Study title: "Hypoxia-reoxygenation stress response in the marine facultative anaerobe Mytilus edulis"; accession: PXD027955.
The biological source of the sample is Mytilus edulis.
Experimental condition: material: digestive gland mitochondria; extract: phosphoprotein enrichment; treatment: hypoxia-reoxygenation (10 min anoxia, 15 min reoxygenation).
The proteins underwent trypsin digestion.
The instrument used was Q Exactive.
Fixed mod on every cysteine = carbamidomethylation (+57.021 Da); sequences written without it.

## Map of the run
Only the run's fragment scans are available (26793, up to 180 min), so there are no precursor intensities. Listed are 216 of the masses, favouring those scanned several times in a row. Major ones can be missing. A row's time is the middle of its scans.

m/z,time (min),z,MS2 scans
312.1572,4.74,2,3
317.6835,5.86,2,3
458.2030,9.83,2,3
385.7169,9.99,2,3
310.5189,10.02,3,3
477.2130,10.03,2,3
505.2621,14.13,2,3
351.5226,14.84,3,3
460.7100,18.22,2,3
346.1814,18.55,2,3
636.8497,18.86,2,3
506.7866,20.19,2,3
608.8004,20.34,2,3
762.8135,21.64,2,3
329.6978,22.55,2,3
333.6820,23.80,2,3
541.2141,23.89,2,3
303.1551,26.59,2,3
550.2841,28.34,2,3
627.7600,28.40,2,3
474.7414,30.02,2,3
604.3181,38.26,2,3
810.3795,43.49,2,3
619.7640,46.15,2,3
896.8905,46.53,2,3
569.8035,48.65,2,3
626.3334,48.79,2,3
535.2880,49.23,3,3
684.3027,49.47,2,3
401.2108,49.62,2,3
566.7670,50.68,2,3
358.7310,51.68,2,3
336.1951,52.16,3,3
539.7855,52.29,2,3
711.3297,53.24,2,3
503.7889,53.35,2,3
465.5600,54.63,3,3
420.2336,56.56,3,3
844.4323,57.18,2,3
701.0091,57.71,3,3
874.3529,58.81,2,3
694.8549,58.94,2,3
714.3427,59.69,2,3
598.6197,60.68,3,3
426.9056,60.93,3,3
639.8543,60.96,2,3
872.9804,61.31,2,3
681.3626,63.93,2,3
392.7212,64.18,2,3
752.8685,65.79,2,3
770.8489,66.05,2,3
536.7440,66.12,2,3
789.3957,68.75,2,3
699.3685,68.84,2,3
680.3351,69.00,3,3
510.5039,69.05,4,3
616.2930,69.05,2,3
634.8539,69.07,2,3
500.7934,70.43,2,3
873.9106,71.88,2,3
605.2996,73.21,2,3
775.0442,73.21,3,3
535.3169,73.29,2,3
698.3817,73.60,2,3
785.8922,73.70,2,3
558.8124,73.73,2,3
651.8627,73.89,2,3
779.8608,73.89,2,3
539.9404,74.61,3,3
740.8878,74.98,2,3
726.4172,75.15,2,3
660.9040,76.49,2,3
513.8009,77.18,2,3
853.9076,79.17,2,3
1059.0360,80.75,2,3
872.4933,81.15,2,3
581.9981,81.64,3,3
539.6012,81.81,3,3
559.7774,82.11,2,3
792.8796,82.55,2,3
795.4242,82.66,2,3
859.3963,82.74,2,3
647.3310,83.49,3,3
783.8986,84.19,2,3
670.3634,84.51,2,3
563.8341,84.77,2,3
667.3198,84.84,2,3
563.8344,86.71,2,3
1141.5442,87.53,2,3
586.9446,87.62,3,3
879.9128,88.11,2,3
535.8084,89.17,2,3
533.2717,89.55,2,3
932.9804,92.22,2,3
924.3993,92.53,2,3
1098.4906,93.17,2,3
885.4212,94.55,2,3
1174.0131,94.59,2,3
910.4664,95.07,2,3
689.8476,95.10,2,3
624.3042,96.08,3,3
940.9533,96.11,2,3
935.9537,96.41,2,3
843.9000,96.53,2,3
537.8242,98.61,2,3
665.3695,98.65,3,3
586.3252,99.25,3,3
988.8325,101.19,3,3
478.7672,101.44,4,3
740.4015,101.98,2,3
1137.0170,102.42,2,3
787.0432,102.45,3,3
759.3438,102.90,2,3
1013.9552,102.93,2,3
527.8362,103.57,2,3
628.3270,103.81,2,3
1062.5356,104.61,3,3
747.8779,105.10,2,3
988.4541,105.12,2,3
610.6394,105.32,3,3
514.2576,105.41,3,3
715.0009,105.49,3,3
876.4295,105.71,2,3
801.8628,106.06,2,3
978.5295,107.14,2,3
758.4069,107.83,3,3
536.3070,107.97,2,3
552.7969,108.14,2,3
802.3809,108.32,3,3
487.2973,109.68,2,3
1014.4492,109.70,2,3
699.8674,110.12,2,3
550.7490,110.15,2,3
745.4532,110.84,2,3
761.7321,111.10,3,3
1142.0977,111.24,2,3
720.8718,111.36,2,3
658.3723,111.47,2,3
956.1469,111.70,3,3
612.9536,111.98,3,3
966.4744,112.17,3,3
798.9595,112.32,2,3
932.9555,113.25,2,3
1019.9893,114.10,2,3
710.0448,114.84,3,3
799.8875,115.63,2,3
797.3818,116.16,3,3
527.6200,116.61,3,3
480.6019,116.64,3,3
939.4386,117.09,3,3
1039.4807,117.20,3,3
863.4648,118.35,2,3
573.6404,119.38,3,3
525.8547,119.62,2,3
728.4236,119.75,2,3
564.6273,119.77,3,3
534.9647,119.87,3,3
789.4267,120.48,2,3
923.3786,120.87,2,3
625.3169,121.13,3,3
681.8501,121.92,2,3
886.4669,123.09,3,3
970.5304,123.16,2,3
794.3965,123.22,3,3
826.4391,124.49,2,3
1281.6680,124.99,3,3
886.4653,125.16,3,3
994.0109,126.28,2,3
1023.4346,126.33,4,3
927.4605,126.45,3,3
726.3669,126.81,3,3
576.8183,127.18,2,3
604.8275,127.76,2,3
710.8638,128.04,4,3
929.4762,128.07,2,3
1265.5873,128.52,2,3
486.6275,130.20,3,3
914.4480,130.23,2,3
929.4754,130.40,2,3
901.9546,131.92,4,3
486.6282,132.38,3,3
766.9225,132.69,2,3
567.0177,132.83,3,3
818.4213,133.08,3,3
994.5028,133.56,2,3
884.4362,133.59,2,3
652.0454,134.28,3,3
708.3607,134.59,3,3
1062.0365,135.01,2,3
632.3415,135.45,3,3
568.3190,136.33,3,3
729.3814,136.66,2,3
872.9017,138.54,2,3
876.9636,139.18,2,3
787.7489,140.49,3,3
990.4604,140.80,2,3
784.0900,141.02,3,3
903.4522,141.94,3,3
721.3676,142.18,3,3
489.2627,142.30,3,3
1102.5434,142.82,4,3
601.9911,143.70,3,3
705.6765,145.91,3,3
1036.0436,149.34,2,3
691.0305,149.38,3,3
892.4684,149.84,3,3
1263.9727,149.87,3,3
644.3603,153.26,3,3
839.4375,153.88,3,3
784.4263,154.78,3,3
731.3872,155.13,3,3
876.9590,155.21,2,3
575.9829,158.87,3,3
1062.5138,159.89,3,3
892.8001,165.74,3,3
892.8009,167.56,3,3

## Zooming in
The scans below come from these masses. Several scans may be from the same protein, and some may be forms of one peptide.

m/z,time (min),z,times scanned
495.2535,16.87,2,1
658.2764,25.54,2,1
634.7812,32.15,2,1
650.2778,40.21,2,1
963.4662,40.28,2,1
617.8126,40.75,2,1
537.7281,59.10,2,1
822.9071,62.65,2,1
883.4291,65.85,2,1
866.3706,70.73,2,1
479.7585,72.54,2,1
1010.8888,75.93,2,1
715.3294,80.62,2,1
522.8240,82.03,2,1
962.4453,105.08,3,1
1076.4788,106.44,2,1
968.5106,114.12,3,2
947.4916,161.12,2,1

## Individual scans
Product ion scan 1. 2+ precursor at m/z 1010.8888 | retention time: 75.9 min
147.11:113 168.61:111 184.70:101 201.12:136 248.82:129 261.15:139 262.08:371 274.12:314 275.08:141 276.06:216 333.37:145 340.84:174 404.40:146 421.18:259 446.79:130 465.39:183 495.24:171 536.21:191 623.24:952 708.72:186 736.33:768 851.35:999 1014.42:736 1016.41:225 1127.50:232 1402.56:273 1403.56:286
Explained peaks: y1 +K 147.11, y2 +N 261.15, y3 +C 421.18, y4 +D 536.21, y5 +S 623.24, y6 +L 736.33, y7 +D 851.35, y8 +Y 1014.42, y9 +L 1127.50, y11 +DC 1402.56, b2 +TC 262.08, internal LS 201.12, internal CL 274.12, internal CN 275.08, internal DC 276.06, y11 iso1 1403.56
Possible peptides:
1. TCNNEDCLYDLSDCNK: high
Source protein: NOTCH3 (MEDL_51321, A0A8S3U9R7)

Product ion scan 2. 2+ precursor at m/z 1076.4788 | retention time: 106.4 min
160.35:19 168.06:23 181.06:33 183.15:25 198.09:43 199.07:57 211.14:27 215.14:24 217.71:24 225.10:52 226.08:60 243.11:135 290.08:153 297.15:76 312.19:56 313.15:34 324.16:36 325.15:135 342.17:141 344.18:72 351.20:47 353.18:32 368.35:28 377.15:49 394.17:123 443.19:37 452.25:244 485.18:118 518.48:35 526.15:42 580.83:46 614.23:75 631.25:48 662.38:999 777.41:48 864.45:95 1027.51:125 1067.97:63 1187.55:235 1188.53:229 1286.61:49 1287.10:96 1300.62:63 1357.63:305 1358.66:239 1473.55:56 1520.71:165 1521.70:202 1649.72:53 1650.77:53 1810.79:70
Explained peaks: y3 +GFK 351.20, y4 +T 452.25, y6 +PI 662.38, y7 +D 777.41, y8 +S 864.45, y9 +Y 1027.51, y10 +C 1187.55, y11 +L 1300.62, y12 +G 1357.63, y13 +Y 1520.71, b2 +QN 243.11, b5 +ECV 631.25, b2-18 225.10, b2-17 226.08, b5-17 614.23, internal PI-28 183.15, internal PI 211.14, internal IT 215.14, internal EC 290.08, internal PIT 312.19, y13 iso1 1521.70
Possible peptides:
1. QNECVYGLCYSDPITGFK picked at isotope +1: high
Source protein: a variant or close relative of NOTCH3 (MEDL_51321, A0A8S3U9R7)

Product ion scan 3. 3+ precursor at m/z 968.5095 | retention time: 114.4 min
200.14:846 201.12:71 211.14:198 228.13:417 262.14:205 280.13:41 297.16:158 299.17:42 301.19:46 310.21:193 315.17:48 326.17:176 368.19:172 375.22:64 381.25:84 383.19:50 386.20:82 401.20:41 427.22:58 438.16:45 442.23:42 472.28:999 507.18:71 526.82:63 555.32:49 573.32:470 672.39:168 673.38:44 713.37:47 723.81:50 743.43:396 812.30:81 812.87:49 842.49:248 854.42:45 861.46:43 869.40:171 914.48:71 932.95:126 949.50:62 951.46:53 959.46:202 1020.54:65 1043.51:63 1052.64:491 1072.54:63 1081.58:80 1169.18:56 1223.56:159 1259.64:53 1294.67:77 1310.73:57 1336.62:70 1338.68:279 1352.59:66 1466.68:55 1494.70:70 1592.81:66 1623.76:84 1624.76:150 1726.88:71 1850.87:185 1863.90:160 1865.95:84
Explained peaks: y2 +DK 262.14, y3 +I 375.22, y4 +P 472.28, y5 +T 573.32, y6 +V 672.39, y7 +A 743.43, y8 +V 842.49, y10 +PL 1052.64, y10(2+) 526.82, y12 +EE 1310.73, y16 1726.88, y17 +H 1863.90, y24(2+) 1294.67, b2 +NI 228.13, b3 +S 315.17, b4 +A 386.20, b15 1592.81, b17 +EE 1850.87, y5-18 555.32, y20-18(2+) 1072.54, b3-18 297.16, b4-18 368.19, a2 200.14, internal IS 201.12, internal PL 211.14, internal QAV 299.17, internal PLV 310.21, internal PID 326.17, internal PLVA 381.25, internal SALE 401.20, internal TPID 427.22, internal ELQA 442.23
Possible peptides:
1. NISALELQAVHADTEEEPLVAVTPIDK picked at isotope +1: high
Source protein: NOTCH3 (MEDL_51321, A0A8S3U9R7)

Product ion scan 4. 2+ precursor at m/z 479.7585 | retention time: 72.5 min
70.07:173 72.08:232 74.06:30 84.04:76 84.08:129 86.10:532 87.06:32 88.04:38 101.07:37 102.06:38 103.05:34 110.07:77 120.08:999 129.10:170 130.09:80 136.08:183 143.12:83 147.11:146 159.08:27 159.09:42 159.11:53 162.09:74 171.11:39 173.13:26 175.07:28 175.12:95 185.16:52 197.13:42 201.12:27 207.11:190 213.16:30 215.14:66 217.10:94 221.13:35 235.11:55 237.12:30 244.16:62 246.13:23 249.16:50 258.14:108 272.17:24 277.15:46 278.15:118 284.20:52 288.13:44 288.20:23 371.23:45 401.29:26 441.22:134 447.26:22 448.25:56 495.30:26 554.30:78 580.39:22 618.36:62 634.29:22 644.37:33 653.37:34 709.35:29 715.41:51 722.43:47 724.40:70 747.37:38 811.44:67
Explained peaks: y1 +K 147.11, y2 +M 278.15, y3 +Y 441.22, y4 +I 554.30, y5 +V 653.37, y6 +A 724.40, y7 +S 811.44, b2 +FS 235.11, y1-18 129.10, y1-17 130.09, b2-18 217.10, b3-18 288.13, a2 207.11, internal AV-28 143.12, internal SA 159.08, internal AV 171.11, internal VI-28 185.16, internal VI 213.16, internal IY-28 249.16, internal SAV 258.14, internal IY 277.15, internal AVI 284.20, internal SAVI 371.23, internal AVIY 447.26, immonium V 72.08, immonium K-17 84.08, immonium L/I 86.10, immonium F 120.08, immonium Y 136.08
Possible peptides:
1. FSAVIYMK: high
Source protein: NOTCH3 (MEDL_51321, A0A8S3U9R7)

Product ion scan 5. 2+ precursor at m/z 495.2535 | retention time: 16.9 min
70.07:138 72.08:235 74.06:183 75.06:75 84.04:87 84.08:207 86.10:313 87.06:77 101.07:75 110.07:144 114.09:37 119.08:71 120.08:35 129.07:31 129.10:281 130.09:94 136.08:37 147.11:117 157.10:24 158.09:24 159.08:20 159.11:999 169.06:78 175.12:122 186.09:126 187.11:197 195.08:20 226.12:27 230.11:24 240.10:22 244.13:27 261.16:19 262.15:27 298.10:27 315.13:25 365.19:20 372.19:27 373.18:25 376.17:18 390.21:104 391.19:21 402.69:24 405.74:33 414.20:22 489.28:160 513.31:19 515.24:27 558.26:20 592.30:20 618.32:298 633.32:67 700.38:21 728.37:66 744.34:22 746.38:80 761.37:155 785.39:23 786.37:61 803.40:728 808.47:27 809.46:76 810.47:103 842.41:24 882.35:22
Explained peaks: y1 +R 175.12, y2 +S 262.15, y3 +Q 390.21, y4 +V 489.28, y5 +E 618.32, y6 +Q 746.38, y7 +G 803.40, b2 +SV 187.11, b3 +G 244.13, b4 +Q 372.19, y1-17 158.09, y3-17 373.18, y7-18 785.39, y7-17 786.37, b3-18 226.12, a2 159.11, internal VG-28 129.10, internal VG 157.10, internal GQ 186.09, internal GQE 315.13, internal VGQE 414.20, immonium V 72.08, immonium E-18 84.04, immonium Q 101.07
Possible peptides:
1. SVGQEVQSR: high
Source protein: G domain-containing protein (MEDL_53622, A0A8S3U699)

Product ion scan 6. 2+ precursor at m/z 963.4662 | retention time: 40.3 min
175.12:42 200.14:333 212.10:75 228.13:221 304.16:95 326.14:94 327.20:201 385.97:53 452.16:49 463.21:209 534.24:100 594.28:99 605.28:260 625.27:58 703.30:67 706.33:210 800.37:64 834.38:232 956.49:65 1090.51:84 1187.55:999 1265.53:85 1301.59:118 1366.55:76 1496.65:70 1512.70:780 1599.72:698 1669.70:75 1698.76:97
Explained peaks: y1 +R 175.12, y3 +CQ 463.21, y4 +A 534.24, y5 +A 605.28, y6 +T 706.33, y7 +Q 834.38, y9 +QQ 1090.51, y10 +P 1187.55, y10(2+) 594.28, y11 +N 1301.59, y13 +PN 1512.70, y14 +S 1599.72, y14(2+) 800.37, b2 +NL 228.13, b3 +V 327.20, a2 200.14, internal PN 212.10, internal PNN 326.14
Possible peptides:
1. NLVSPNNPQQQTAACQR: high
Source protein: General vesicular transport factor p115 (MEDL_51634, A0A8S3U061)

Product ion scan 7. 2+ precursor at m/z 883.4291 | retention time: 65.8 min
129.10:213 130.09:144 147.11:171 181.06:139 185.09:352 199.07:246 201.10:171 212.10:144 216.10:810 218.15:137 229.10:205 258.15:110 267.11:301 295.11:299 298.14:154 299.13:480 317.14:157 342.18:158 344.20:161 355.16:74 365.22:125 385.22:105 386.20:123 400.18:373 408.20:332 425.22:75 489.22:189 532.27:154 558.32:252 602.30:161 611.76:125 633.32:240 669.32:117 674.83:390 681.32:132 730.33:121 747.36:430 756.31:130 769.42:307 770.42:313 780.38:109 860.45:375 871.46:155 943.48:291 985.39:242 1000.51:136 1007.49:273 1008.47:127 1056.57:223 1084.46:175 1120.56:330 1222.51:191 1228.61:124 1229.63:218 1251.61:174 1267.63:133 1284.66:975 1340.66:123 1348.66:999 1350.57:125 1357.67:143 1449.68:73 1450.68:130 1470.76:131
Explained peaks: y1 +K 147.11, y4 +EQQ 532.27, y5 +T 633.32, y6 +N 747.36, y7 +I 860.45, y8 +M(ox) 1007.49, y9 +L 1120.56, y10 +M 1251.61, y11 +P 1348.66, y11(2+) 674.83, b2 +SQ 216.10, b3 +T 317.14, y1-18 129.10, y1-17 130.09, y2-17 258.15, y3-18 385.22, y3-17 386.20, y6-17 730.33, y8-64 943.48, y9-64 1056.57, y11-64 1284.66, b2-17 199.07, b3-18 299.13, b4-18 400.18, internal PM-28 201.10, internal PM 229.10, internal PML 342.18, internal PMLM(ox) 489.22, internal PMLM(ox)I 602.30
Possible peptides:
1. SQTTPMLM(ox)INTEQQK: high
Source protein: NOTCH3 (MEDL_51321, A0A8S3U9R7)

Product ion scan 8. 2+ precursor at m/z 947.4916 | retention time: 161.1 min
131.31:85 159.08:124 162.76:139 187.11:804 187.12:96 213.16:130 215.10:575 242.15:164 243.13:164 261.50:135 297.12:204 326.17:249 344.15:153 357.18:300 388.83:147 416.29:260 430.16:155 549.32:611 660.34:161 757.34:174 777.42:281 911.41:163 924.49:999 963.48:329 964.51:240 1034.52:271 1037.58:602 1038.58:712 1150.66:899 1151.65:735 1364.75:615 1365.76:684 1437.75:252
Explained peaks: -
Possible peptides: unknown
A peptide near this m/z would explain some peaks: DVEGQDVLLFIDNIFR, 2+, precursor 946.99. Ions: b2 215.10, y4 549.32, y6 777.42, y7 924.49, y8 1037.58, y9 1150.66

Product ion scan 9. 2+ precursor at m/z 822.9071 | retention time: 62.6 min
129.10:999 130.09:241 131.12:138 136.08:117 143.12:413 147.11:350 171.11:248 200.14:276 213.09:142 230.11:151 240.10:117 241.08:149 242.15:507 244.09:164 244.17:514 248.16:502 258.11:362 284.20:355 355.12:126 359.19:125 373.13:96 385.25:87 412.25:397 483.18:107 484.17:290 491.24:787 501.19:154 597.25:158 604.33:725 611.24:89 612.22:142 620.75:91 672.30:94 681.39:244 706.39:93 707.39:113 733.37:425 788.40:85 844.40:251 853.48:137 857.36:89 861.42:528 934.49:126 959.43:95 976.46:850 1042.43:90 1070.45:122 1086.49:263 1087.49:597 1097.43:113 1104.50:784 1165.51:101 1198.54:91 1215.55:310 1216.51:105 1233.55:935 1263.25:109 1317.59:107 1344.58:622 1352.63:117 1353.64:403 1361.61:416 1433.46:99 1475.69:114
Explained peaks: y1 +K 147.11, y2 +T 248.16, y4 +NE 491.24, y5 +L 604.33, y6 +E 733.37, y7 +Q 861.42, y8 +D 976.46, y9 +Q 1104.50, y10 +E 1233.55, y11 +Q 1361.61, b2 +GL 171.11, b3 +I 284.20, b4 +Q 412.25, y1-18 129.10, y1-17 130.09, y3-18 359.19, y7-17 844.40, y8-17 959.43, y9-18 1086.49, y9-17 1087.49, y10-18 1215.55, y11-17 1344.58, y11-18(2+) 672.30, a2 143.12, internal QE-28 230.11, internal QE-18 240.10, internal IQ 242.15, internal QD 244.09, internal QE 258.11, internal EQD-18 355.12, internal EQD 373.13, internal QEQD 501.19
Possible peptides:
1. GLIQEQDQELNETK: high
Source protein: General vesicular transport factor p115 (MEDL_51634, A0A8S3U061)

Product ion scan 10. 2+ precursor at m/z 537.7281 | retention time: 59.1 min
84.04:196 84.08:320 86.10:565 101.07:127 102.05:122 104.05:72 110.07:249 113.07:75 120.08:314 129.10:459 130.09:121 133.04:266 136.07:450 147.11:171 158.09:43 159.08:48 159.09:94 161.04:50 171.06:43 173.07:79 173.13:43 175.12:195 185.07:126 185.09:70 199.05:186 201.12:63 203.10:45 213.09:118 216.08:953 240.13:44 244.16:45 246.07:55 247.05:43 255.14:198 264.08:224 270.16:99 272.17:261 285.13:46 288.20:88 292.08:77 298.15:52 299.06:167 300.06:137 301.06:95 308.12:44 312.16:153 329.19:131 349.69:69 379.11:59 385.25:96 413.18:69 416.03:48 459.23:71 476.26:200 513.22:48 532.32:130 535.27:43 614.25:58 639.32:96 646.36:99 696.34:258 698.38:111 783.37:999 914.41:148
Explained peaks: y1 +R 175.12, y2 +P 272.17, y3 +G 329.19, y4 +F 476.26, y5 +Y 639.32, y6 +G 696.34, y7 +S 783.37, y8 +M 914.41, b2 +CM 292.08, b3 +S 379.11, y1-17 158.09, y2-17 255.14, y3-17 312.16, y4-17 459.23, a1 133.04, a2 264.08, internal SGY 308.12, immonium M 104.05, immonium F 120.08, immonium Y 136.07
Possible peptides:
1. CMSGYFGPR: high
Source protein: a variant or close relative of NOTCH3 (MEDL_51321, A0A8S3U9R7)

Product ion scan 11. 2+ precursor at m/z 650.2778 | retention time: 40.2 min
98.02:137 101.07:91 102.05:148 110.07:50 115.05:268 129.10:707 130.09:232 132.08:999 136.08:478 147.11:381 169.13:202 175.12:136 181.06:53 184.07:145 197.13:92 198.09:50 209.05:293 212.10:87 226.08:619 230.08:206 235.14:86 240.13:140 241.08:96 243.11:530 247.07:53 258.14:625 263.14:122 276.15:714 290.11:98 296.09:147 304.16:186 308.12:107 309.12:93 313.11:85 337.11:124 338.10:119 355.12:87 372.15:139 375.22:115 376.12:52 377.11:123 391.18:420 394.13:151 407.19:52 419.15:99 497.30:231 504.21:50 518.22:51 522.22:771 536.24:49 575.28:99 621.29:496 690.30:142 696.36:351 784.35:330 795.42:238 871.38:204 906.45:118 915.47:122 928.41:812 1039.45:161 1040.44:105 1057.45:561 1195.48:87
Explained peaks: y1 +K 147.11, y2 +E 276.15, y3 +D 391.18, y4 +M 522.22, y5 +V 621.29, y6 +Y 784.35, y7 +S 871.38, y8 +G 928.41, y9 +E 1057.45, b2 +NQ 243.11, b3 +E 372.15, y1-18 129.10, y1-17 130.09, y2-18 258.14, y4-18 504.21, b2-17 226.08, b3-17 355.12, internal YV-28 235.14, internal MD 247.07, internal YV 263.14, internal GSY-18 290.11, internal GSY 308.12, internal MDE 376.12, internal GSYV 407.19, immonium Q 101.07, immonium E 102.05, immonium Y 136.08
Possible peptides:
1. NQEGSYVMDEK: high
Source protein: NOTCH3 (MEDL_51321, A0A8S3U9R7)

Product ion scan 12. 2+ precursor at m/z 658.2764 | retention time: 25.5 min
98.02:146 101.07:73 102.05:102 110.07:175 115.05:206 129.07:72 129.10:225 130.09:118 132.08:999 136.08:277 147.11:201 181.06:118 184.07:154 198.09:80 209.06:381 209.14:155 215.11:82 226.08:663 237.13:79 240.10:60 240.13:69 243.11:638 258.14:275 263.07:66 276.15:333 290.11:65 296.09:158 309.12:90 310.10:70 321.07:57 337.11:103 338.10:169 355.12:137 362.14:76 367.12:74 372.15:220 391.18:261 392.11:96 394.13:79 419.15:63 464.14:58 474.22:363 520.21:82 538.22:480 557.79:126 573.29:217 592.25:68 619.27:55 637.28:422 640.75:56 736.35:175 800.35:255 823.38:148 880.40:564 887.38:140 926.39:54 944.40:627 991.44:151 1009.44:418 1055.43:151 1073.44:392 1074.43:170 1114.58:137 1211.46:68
Compared with scan 11, this peptide measures about 16.00 Da heavier. Recurring here: that scan's b2, b3, y1, y2 and y3. Moved by the same mass: that scan's y4 to 538.22, y5 to 637.28, y6 to 800.35, y7 to 887.38, y8 to 944.40.
Explained peaks: y1 +K 147.11, y2 +E 276.15, y3 +D 391.18, y4 +M(ox) 538.22, y5 +V 637.28, y6 +Y 800.35, y7 +S 887.38, y8 +G 944.40, y9 +E 1073.44, b2 +NQ 243.11, b3 +E 372.15, y1-18 129.10, y1-17 130.09, y2-18 258.14, y4-64 474.22, y4-18 520.21, y5-64 573.29, y5-18 619.27, y6-64 736.35, y7-64 823.38, y8-64 880.40, y8-18 926.39, y9-64 1009.44, y9-18 1055.43, y10-18(2+) 592.25, b2-17 226.08, b3-17 355.12, a2 215.11, internal M(ox)D 263.07, internal VM(ox)D 362.14, internal M(ox)DE 392.11, immonium Q 101.07, immonium E 102.05, immonium Y 136.08
Possible peptides:
1. NQEGSYVM(ox)DEK: high
Source protein: NOTCH3 (MEDL_51321, A0A8S3U9R7)

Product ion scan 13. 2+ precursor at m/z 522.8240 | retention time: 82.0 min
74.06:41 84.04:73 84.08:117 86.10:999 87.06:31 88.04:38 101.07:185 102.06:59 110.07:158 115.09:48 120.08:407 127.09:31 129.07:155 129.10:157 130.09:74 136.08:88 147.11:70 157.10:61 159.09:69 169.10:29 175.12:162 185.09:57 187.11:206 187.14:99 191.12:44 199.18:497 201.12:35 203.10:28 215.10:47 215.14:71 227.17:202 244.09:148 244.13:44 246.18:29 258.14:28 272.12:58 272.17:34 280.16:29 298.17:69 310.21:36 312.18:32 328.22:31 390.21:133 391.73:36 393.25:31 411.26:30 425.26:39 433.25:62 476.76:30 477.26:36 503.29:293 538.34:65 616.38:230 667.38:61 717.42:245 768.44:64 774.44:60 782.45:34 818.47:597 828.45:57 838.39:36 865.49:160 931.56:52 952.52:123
Explained peaks: y1 +R 175.12, y3 +TN 390.21, y4 +L 503.29, y5 +L 616.38, y6 +T 717.42, y7 +T 818.47, y8 +L 931.56, b2 +LL 227.17, b3 +T 328.22, b3-18 310.21, b4-18 411.26, a2 199.18, internal TT-18 185.09, internal LT-28 187.14, internal TT 203.10, internal LT 215.14, immonium T 74.06, immonium L/I 86.10, immonium N 87.06
Possible peptides:
1. LLTTLLTNR: high
Source protein: General vesicular transport factor p115 (MEDL_51634, A0A8S3U061)

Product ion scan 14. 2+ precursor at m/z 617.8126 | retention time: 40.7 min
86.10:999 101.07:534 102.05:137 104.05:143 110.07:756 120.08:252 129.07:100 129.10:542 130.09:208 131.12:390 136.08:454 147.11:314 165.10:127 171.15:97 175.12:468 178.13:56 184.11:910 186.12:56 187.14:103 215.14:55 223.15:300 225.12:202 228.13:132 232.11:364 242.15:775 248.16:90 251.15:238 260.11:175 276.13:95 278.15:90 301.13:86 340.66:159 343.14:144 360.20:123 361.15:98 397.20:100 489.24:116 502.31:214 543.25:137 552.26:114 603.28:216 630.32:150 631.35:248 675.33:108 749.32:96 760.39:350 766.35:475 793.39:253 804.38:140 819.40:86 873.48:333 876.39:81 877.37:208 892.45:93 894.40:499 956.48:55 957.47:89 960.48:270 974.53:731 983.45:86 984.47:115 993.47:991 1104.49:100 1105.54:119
Explained peaks: y1 +R 175.12, y3 +AN 360.20, y4 +E 489.24, y5 +N 603.28, y6 +Y 766.35, y7 +Q 894.40, y8 +V 993.47, b2 +LQ 242.15, y6-17 749.32, y7-18 876.39, y7-17 877.37, y9-17 1104.49, y9-18(2+) 552.26, b2-17 225.12, immonium L/I 86.10, immonium Q 101.07, immonium E 102.05, immonium Y 136.08
Possible peptides:
1. LQVQYNEANR: high
Source protein: General vesicular transport factor p115 (MEDL_51634, A0A8S3U061)

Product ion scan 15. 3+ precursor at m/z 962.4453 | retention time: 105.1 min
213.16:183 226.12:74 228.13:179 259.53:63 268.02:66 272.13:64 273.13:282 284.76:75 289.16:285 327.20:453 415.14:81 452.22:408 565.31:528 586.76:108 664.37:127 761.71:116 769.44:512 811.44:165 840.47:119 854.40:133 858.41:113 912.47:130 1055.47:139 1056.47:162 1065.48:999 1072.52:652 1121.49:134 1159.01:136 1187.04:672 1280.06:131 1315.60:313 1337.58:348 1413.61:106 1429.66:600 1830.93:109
Explained peaks: y3 +GGR 289.16, y4 +Y 452.22, y5 +L 565.31, y6 +V 664.37, y7 +F 811.44, y9 +CT 1072.52, y11 +QD 1315.60, y12 +N 1429.66, y15(2+) +GTK 858.41, y19(2+) 1065.48, y22(2+) +GGE 1187.04, y23(2+) +W 1280.06, b2 +VI 213.16, b3 +N 327.20, b10 1055.47, y3-17 272.13, y19-18(2+) 1056.47, y20-17(2+) 1121.49, internal IN 228.13
Possible peptides:
1. VINWGGEPSDDGTKNQDCTFVLYGGR: high
Source protein: MRC (MEDL_31653, A0A8S3SIN1)

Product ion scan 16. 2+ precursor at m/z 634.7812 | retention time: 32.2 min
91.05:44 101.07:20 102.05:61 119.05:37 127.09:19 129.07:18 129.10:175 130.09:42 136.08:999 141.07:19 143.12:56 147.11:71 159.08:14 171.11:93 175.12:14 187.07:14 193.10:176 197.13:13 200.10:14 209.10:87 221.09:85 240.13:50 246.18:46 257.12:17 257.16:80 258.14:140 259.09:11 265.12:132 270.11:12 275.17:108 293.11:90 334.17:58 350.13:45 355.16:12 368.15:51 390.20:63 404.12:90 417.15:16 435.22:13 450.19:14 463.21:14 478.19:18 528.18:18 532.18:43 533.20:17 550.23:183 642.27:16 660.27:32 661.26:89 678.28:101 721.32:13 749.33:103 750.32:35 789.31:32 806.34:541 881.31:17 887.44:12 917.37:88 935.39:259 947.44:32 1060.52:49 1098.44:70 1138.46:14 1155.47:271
Explained peaks: y1 +K 147.11, y2 +Q 275.17, y3 +D 390.20, y4 +C 550.23, y5 +Q 678.28, y6 +A 749.33, y7 +G 806.34, y8 +E 935.39, y9 +Y 1098.44, y10 +G 1155.47, b2 +IG 171.11, b3 +Y 334.17, y1-18 129.10, y1-17 130.09, y2-18 257.16, y2-17 258.14, y4-17 533.20, y5-18 660.27, y5-17 661.26, y8-18 917.37, a2 143.12, internal GA 129.07, internal EG-28 159.08, internal EG 187.07, internal GY-28 193.10, internal AQ 200.10, internal GY 221.09, internal GAQ 257.12, internal YE-28 265.12, internal YE 293.11, internal GYE 350.13, internal QCD 404.12, internal GAQC 417.15, internal QCDQ 532.18, immonium Q 101.07, immonium E 102.05, immonium Y 136.08
Possible peptides:
1. IGYEGAQCDQK: high
Source protein: NOTCH3 (MEDL_51321, A0A8S3U9R7)

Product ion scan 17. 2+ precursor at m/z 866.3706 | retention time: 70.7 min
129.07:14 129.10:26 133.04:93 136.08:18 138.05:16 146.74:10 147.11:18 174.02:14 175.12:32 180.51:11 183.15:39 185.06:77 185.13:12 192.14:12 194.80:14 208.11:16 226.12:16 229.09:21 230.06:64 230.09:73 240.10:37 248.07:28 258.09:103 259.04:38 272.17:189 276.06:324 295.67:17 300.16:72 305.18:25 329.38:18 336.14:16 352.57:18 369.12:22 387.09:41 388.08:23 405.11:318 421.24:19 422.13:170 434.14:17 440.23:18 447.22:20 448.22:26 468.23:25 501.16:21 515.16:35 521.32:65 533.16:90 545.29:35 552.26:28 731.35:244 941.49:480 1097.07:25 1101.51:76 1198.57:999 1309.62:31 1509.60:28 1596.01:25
Explained peaks: y1 +R 175.12, y2 +P 272.17, y4 +CI 545.29, y6 +GE 731.35, y8 +PI 941.49, y9 +C 1101.51, y10 +P 1198.57, b2 +CD 276.06, b3 +E 405.11, b4 +Q 533.16, b3-18 387.09, b4-18 515.16, a1 133.04, a2 248.07, internal QP 226.12, internal PC-28 230.09, internal PC 258.09, internal IGE 300.16, internal PCPI 468.23
Possible peptides:
1. CDEQPCPIGECIPR picked at isotope +1: high
Source protein: NOTCH3 (MEDL_51321, A0A8S3U9R7)

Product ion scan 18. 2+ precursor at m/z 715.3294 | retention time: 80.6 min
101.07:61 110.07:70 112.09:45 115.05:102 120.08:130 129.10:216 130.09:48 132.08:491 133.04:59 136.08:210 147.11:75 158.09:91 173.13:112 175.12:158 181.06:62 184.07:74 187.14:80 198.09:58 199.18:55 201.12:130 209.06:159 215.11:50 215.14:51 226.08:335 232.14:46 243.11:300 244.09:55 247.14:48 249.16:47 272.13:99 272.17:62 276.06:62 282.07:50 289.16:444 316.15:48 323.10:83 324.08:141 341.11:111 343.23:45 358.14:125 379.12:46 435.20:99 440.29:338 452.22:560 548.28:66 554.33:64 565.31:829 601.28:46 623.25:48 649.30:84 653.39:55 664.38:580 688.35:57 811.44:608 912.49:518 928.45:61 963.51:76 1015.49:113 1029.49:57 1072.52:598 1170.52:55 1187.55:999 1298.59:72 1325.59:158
Relative to scan 15, the neutral mass is about 1455.67 Da lighter. Recurring here: scan 15's y3, y4, y5, y6, y7 and y9.
Explained peaks: y1 +R 175.12, y2 +G 232.14, y3 +G 289.16, y4 +Y 452.22, y5 +L 565.31, y6 +V 664.38, y7 +F 811.44, y8 +T 912.49, y9 +C 1072.52, y10 +D 1187.55, b2 +NQ 243.11, b3 +D 358.14, y1-17 158.09, y3-17 272.13, y4-17 435.20, y5-17 548.28, y10-17 1170.52, y11-17 1298.59, y11-18(2+) 649.30, b2-17 226.08, b3-17 341.11, a2 215.11, internal GG 115.05, internal QD 244.09, internal FV 247.14, internal DC 276.06, immonium Q 101.07, immonium R-17 112.09, immonium F 120.08, immonium C(cam) 133.04, immonium Y 136.08
Possible peptides:
1. NQDCTFVLYGGR: high
Source protein: MRC (MEDL_31653, A0A8S3SIN1)

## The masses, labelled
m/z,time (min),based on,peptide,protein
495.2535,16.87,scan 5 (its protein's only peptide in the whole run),SVGQEVQSR,G domain-containing protein (A0A8S3U699) (rests on one peptide)
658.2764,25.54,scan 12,NQEGSYVM(ox)DEK,NOTCH3 (A0A8S3U9R7)
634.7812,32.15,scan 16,IGYEGAQCDQK,NOTCH3 (A0A8S3U9R7)
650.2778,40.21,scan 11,NQEGSYVMDEK,NOTCH3 (A0A8S3U9R7)
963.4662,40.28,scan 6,NLVSPNNPQQQTAACQR,General vesicular transport factor p115 (A0A8S3U061)
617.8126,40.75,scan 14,LQVQYNEANR,General vesicular transport factor p115 (A0A8S3U061)
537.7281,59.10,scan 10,CMSGYFGPR,a variant or close relative of NOTCH3 (A0A8S3U9R7)
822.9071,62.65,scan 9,GLIQEQDQELNETK,General vesicular transport factor p115 (A0A8S3U061)
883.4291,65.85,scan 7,SQTTPMLM(ox)INTEQQK,NOTCH3 (A0A8S3U9R7)
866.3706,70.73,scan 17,CDEQPCPIGECIPR picked at isotope +1,NOTCH3 (A0A8S3U9R7)
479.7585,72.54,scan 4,FSAVIYMK,NOTCH3 (A0A8S3U9R7)
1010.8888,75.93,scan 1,TCNNEDCLYDLSDCNK,NOTCH3 (A0A8S3U9R7)
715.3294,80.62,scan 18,NQDCTFVLYGGR,MRC (A0A8S3SIN1)
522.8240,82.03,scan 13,LLTTLLTNR,General vesicular transport factor p115 (A0A8S3U061)
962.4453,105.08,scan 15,VINWGGEPSDDGTKNQDCTFVLYGGR,MRC (A0A8S3SIN1)
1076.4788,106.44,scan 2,QNECVYGLCYSDPITGFK picked at isotope +1,a variant or close relative of NOTCH3 (A0A8S3U9R7)
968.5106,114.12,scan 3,NISALELQAVHADTEEEPLVAVTPIDK picked at isotope +1,NOTCH3 (A0A8S3U9R7)
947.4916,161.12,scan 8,not assigned,-

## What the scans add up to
- Scans 1, 2, 3, 4, 7, 10, 11, 12, 16 and 17: 9 peptides of NOTCH3 (MEDL_51321, A0A8S3U9R7) or of its close relatives.
- Scans 6, 9, 13 and 14: 4 peptides of General vesicular transport factor p115 (MEDL_51634, A0A8S3U061). These scans cover residues 107-115, 255-271, 621-634 and 770-779 of its 884 residues.
- Scans 15 and 18: 2 peptides of MRC (MEDL_31653, A0A8S3SIN1). These scans cover residues 532-557 of its 584 residues.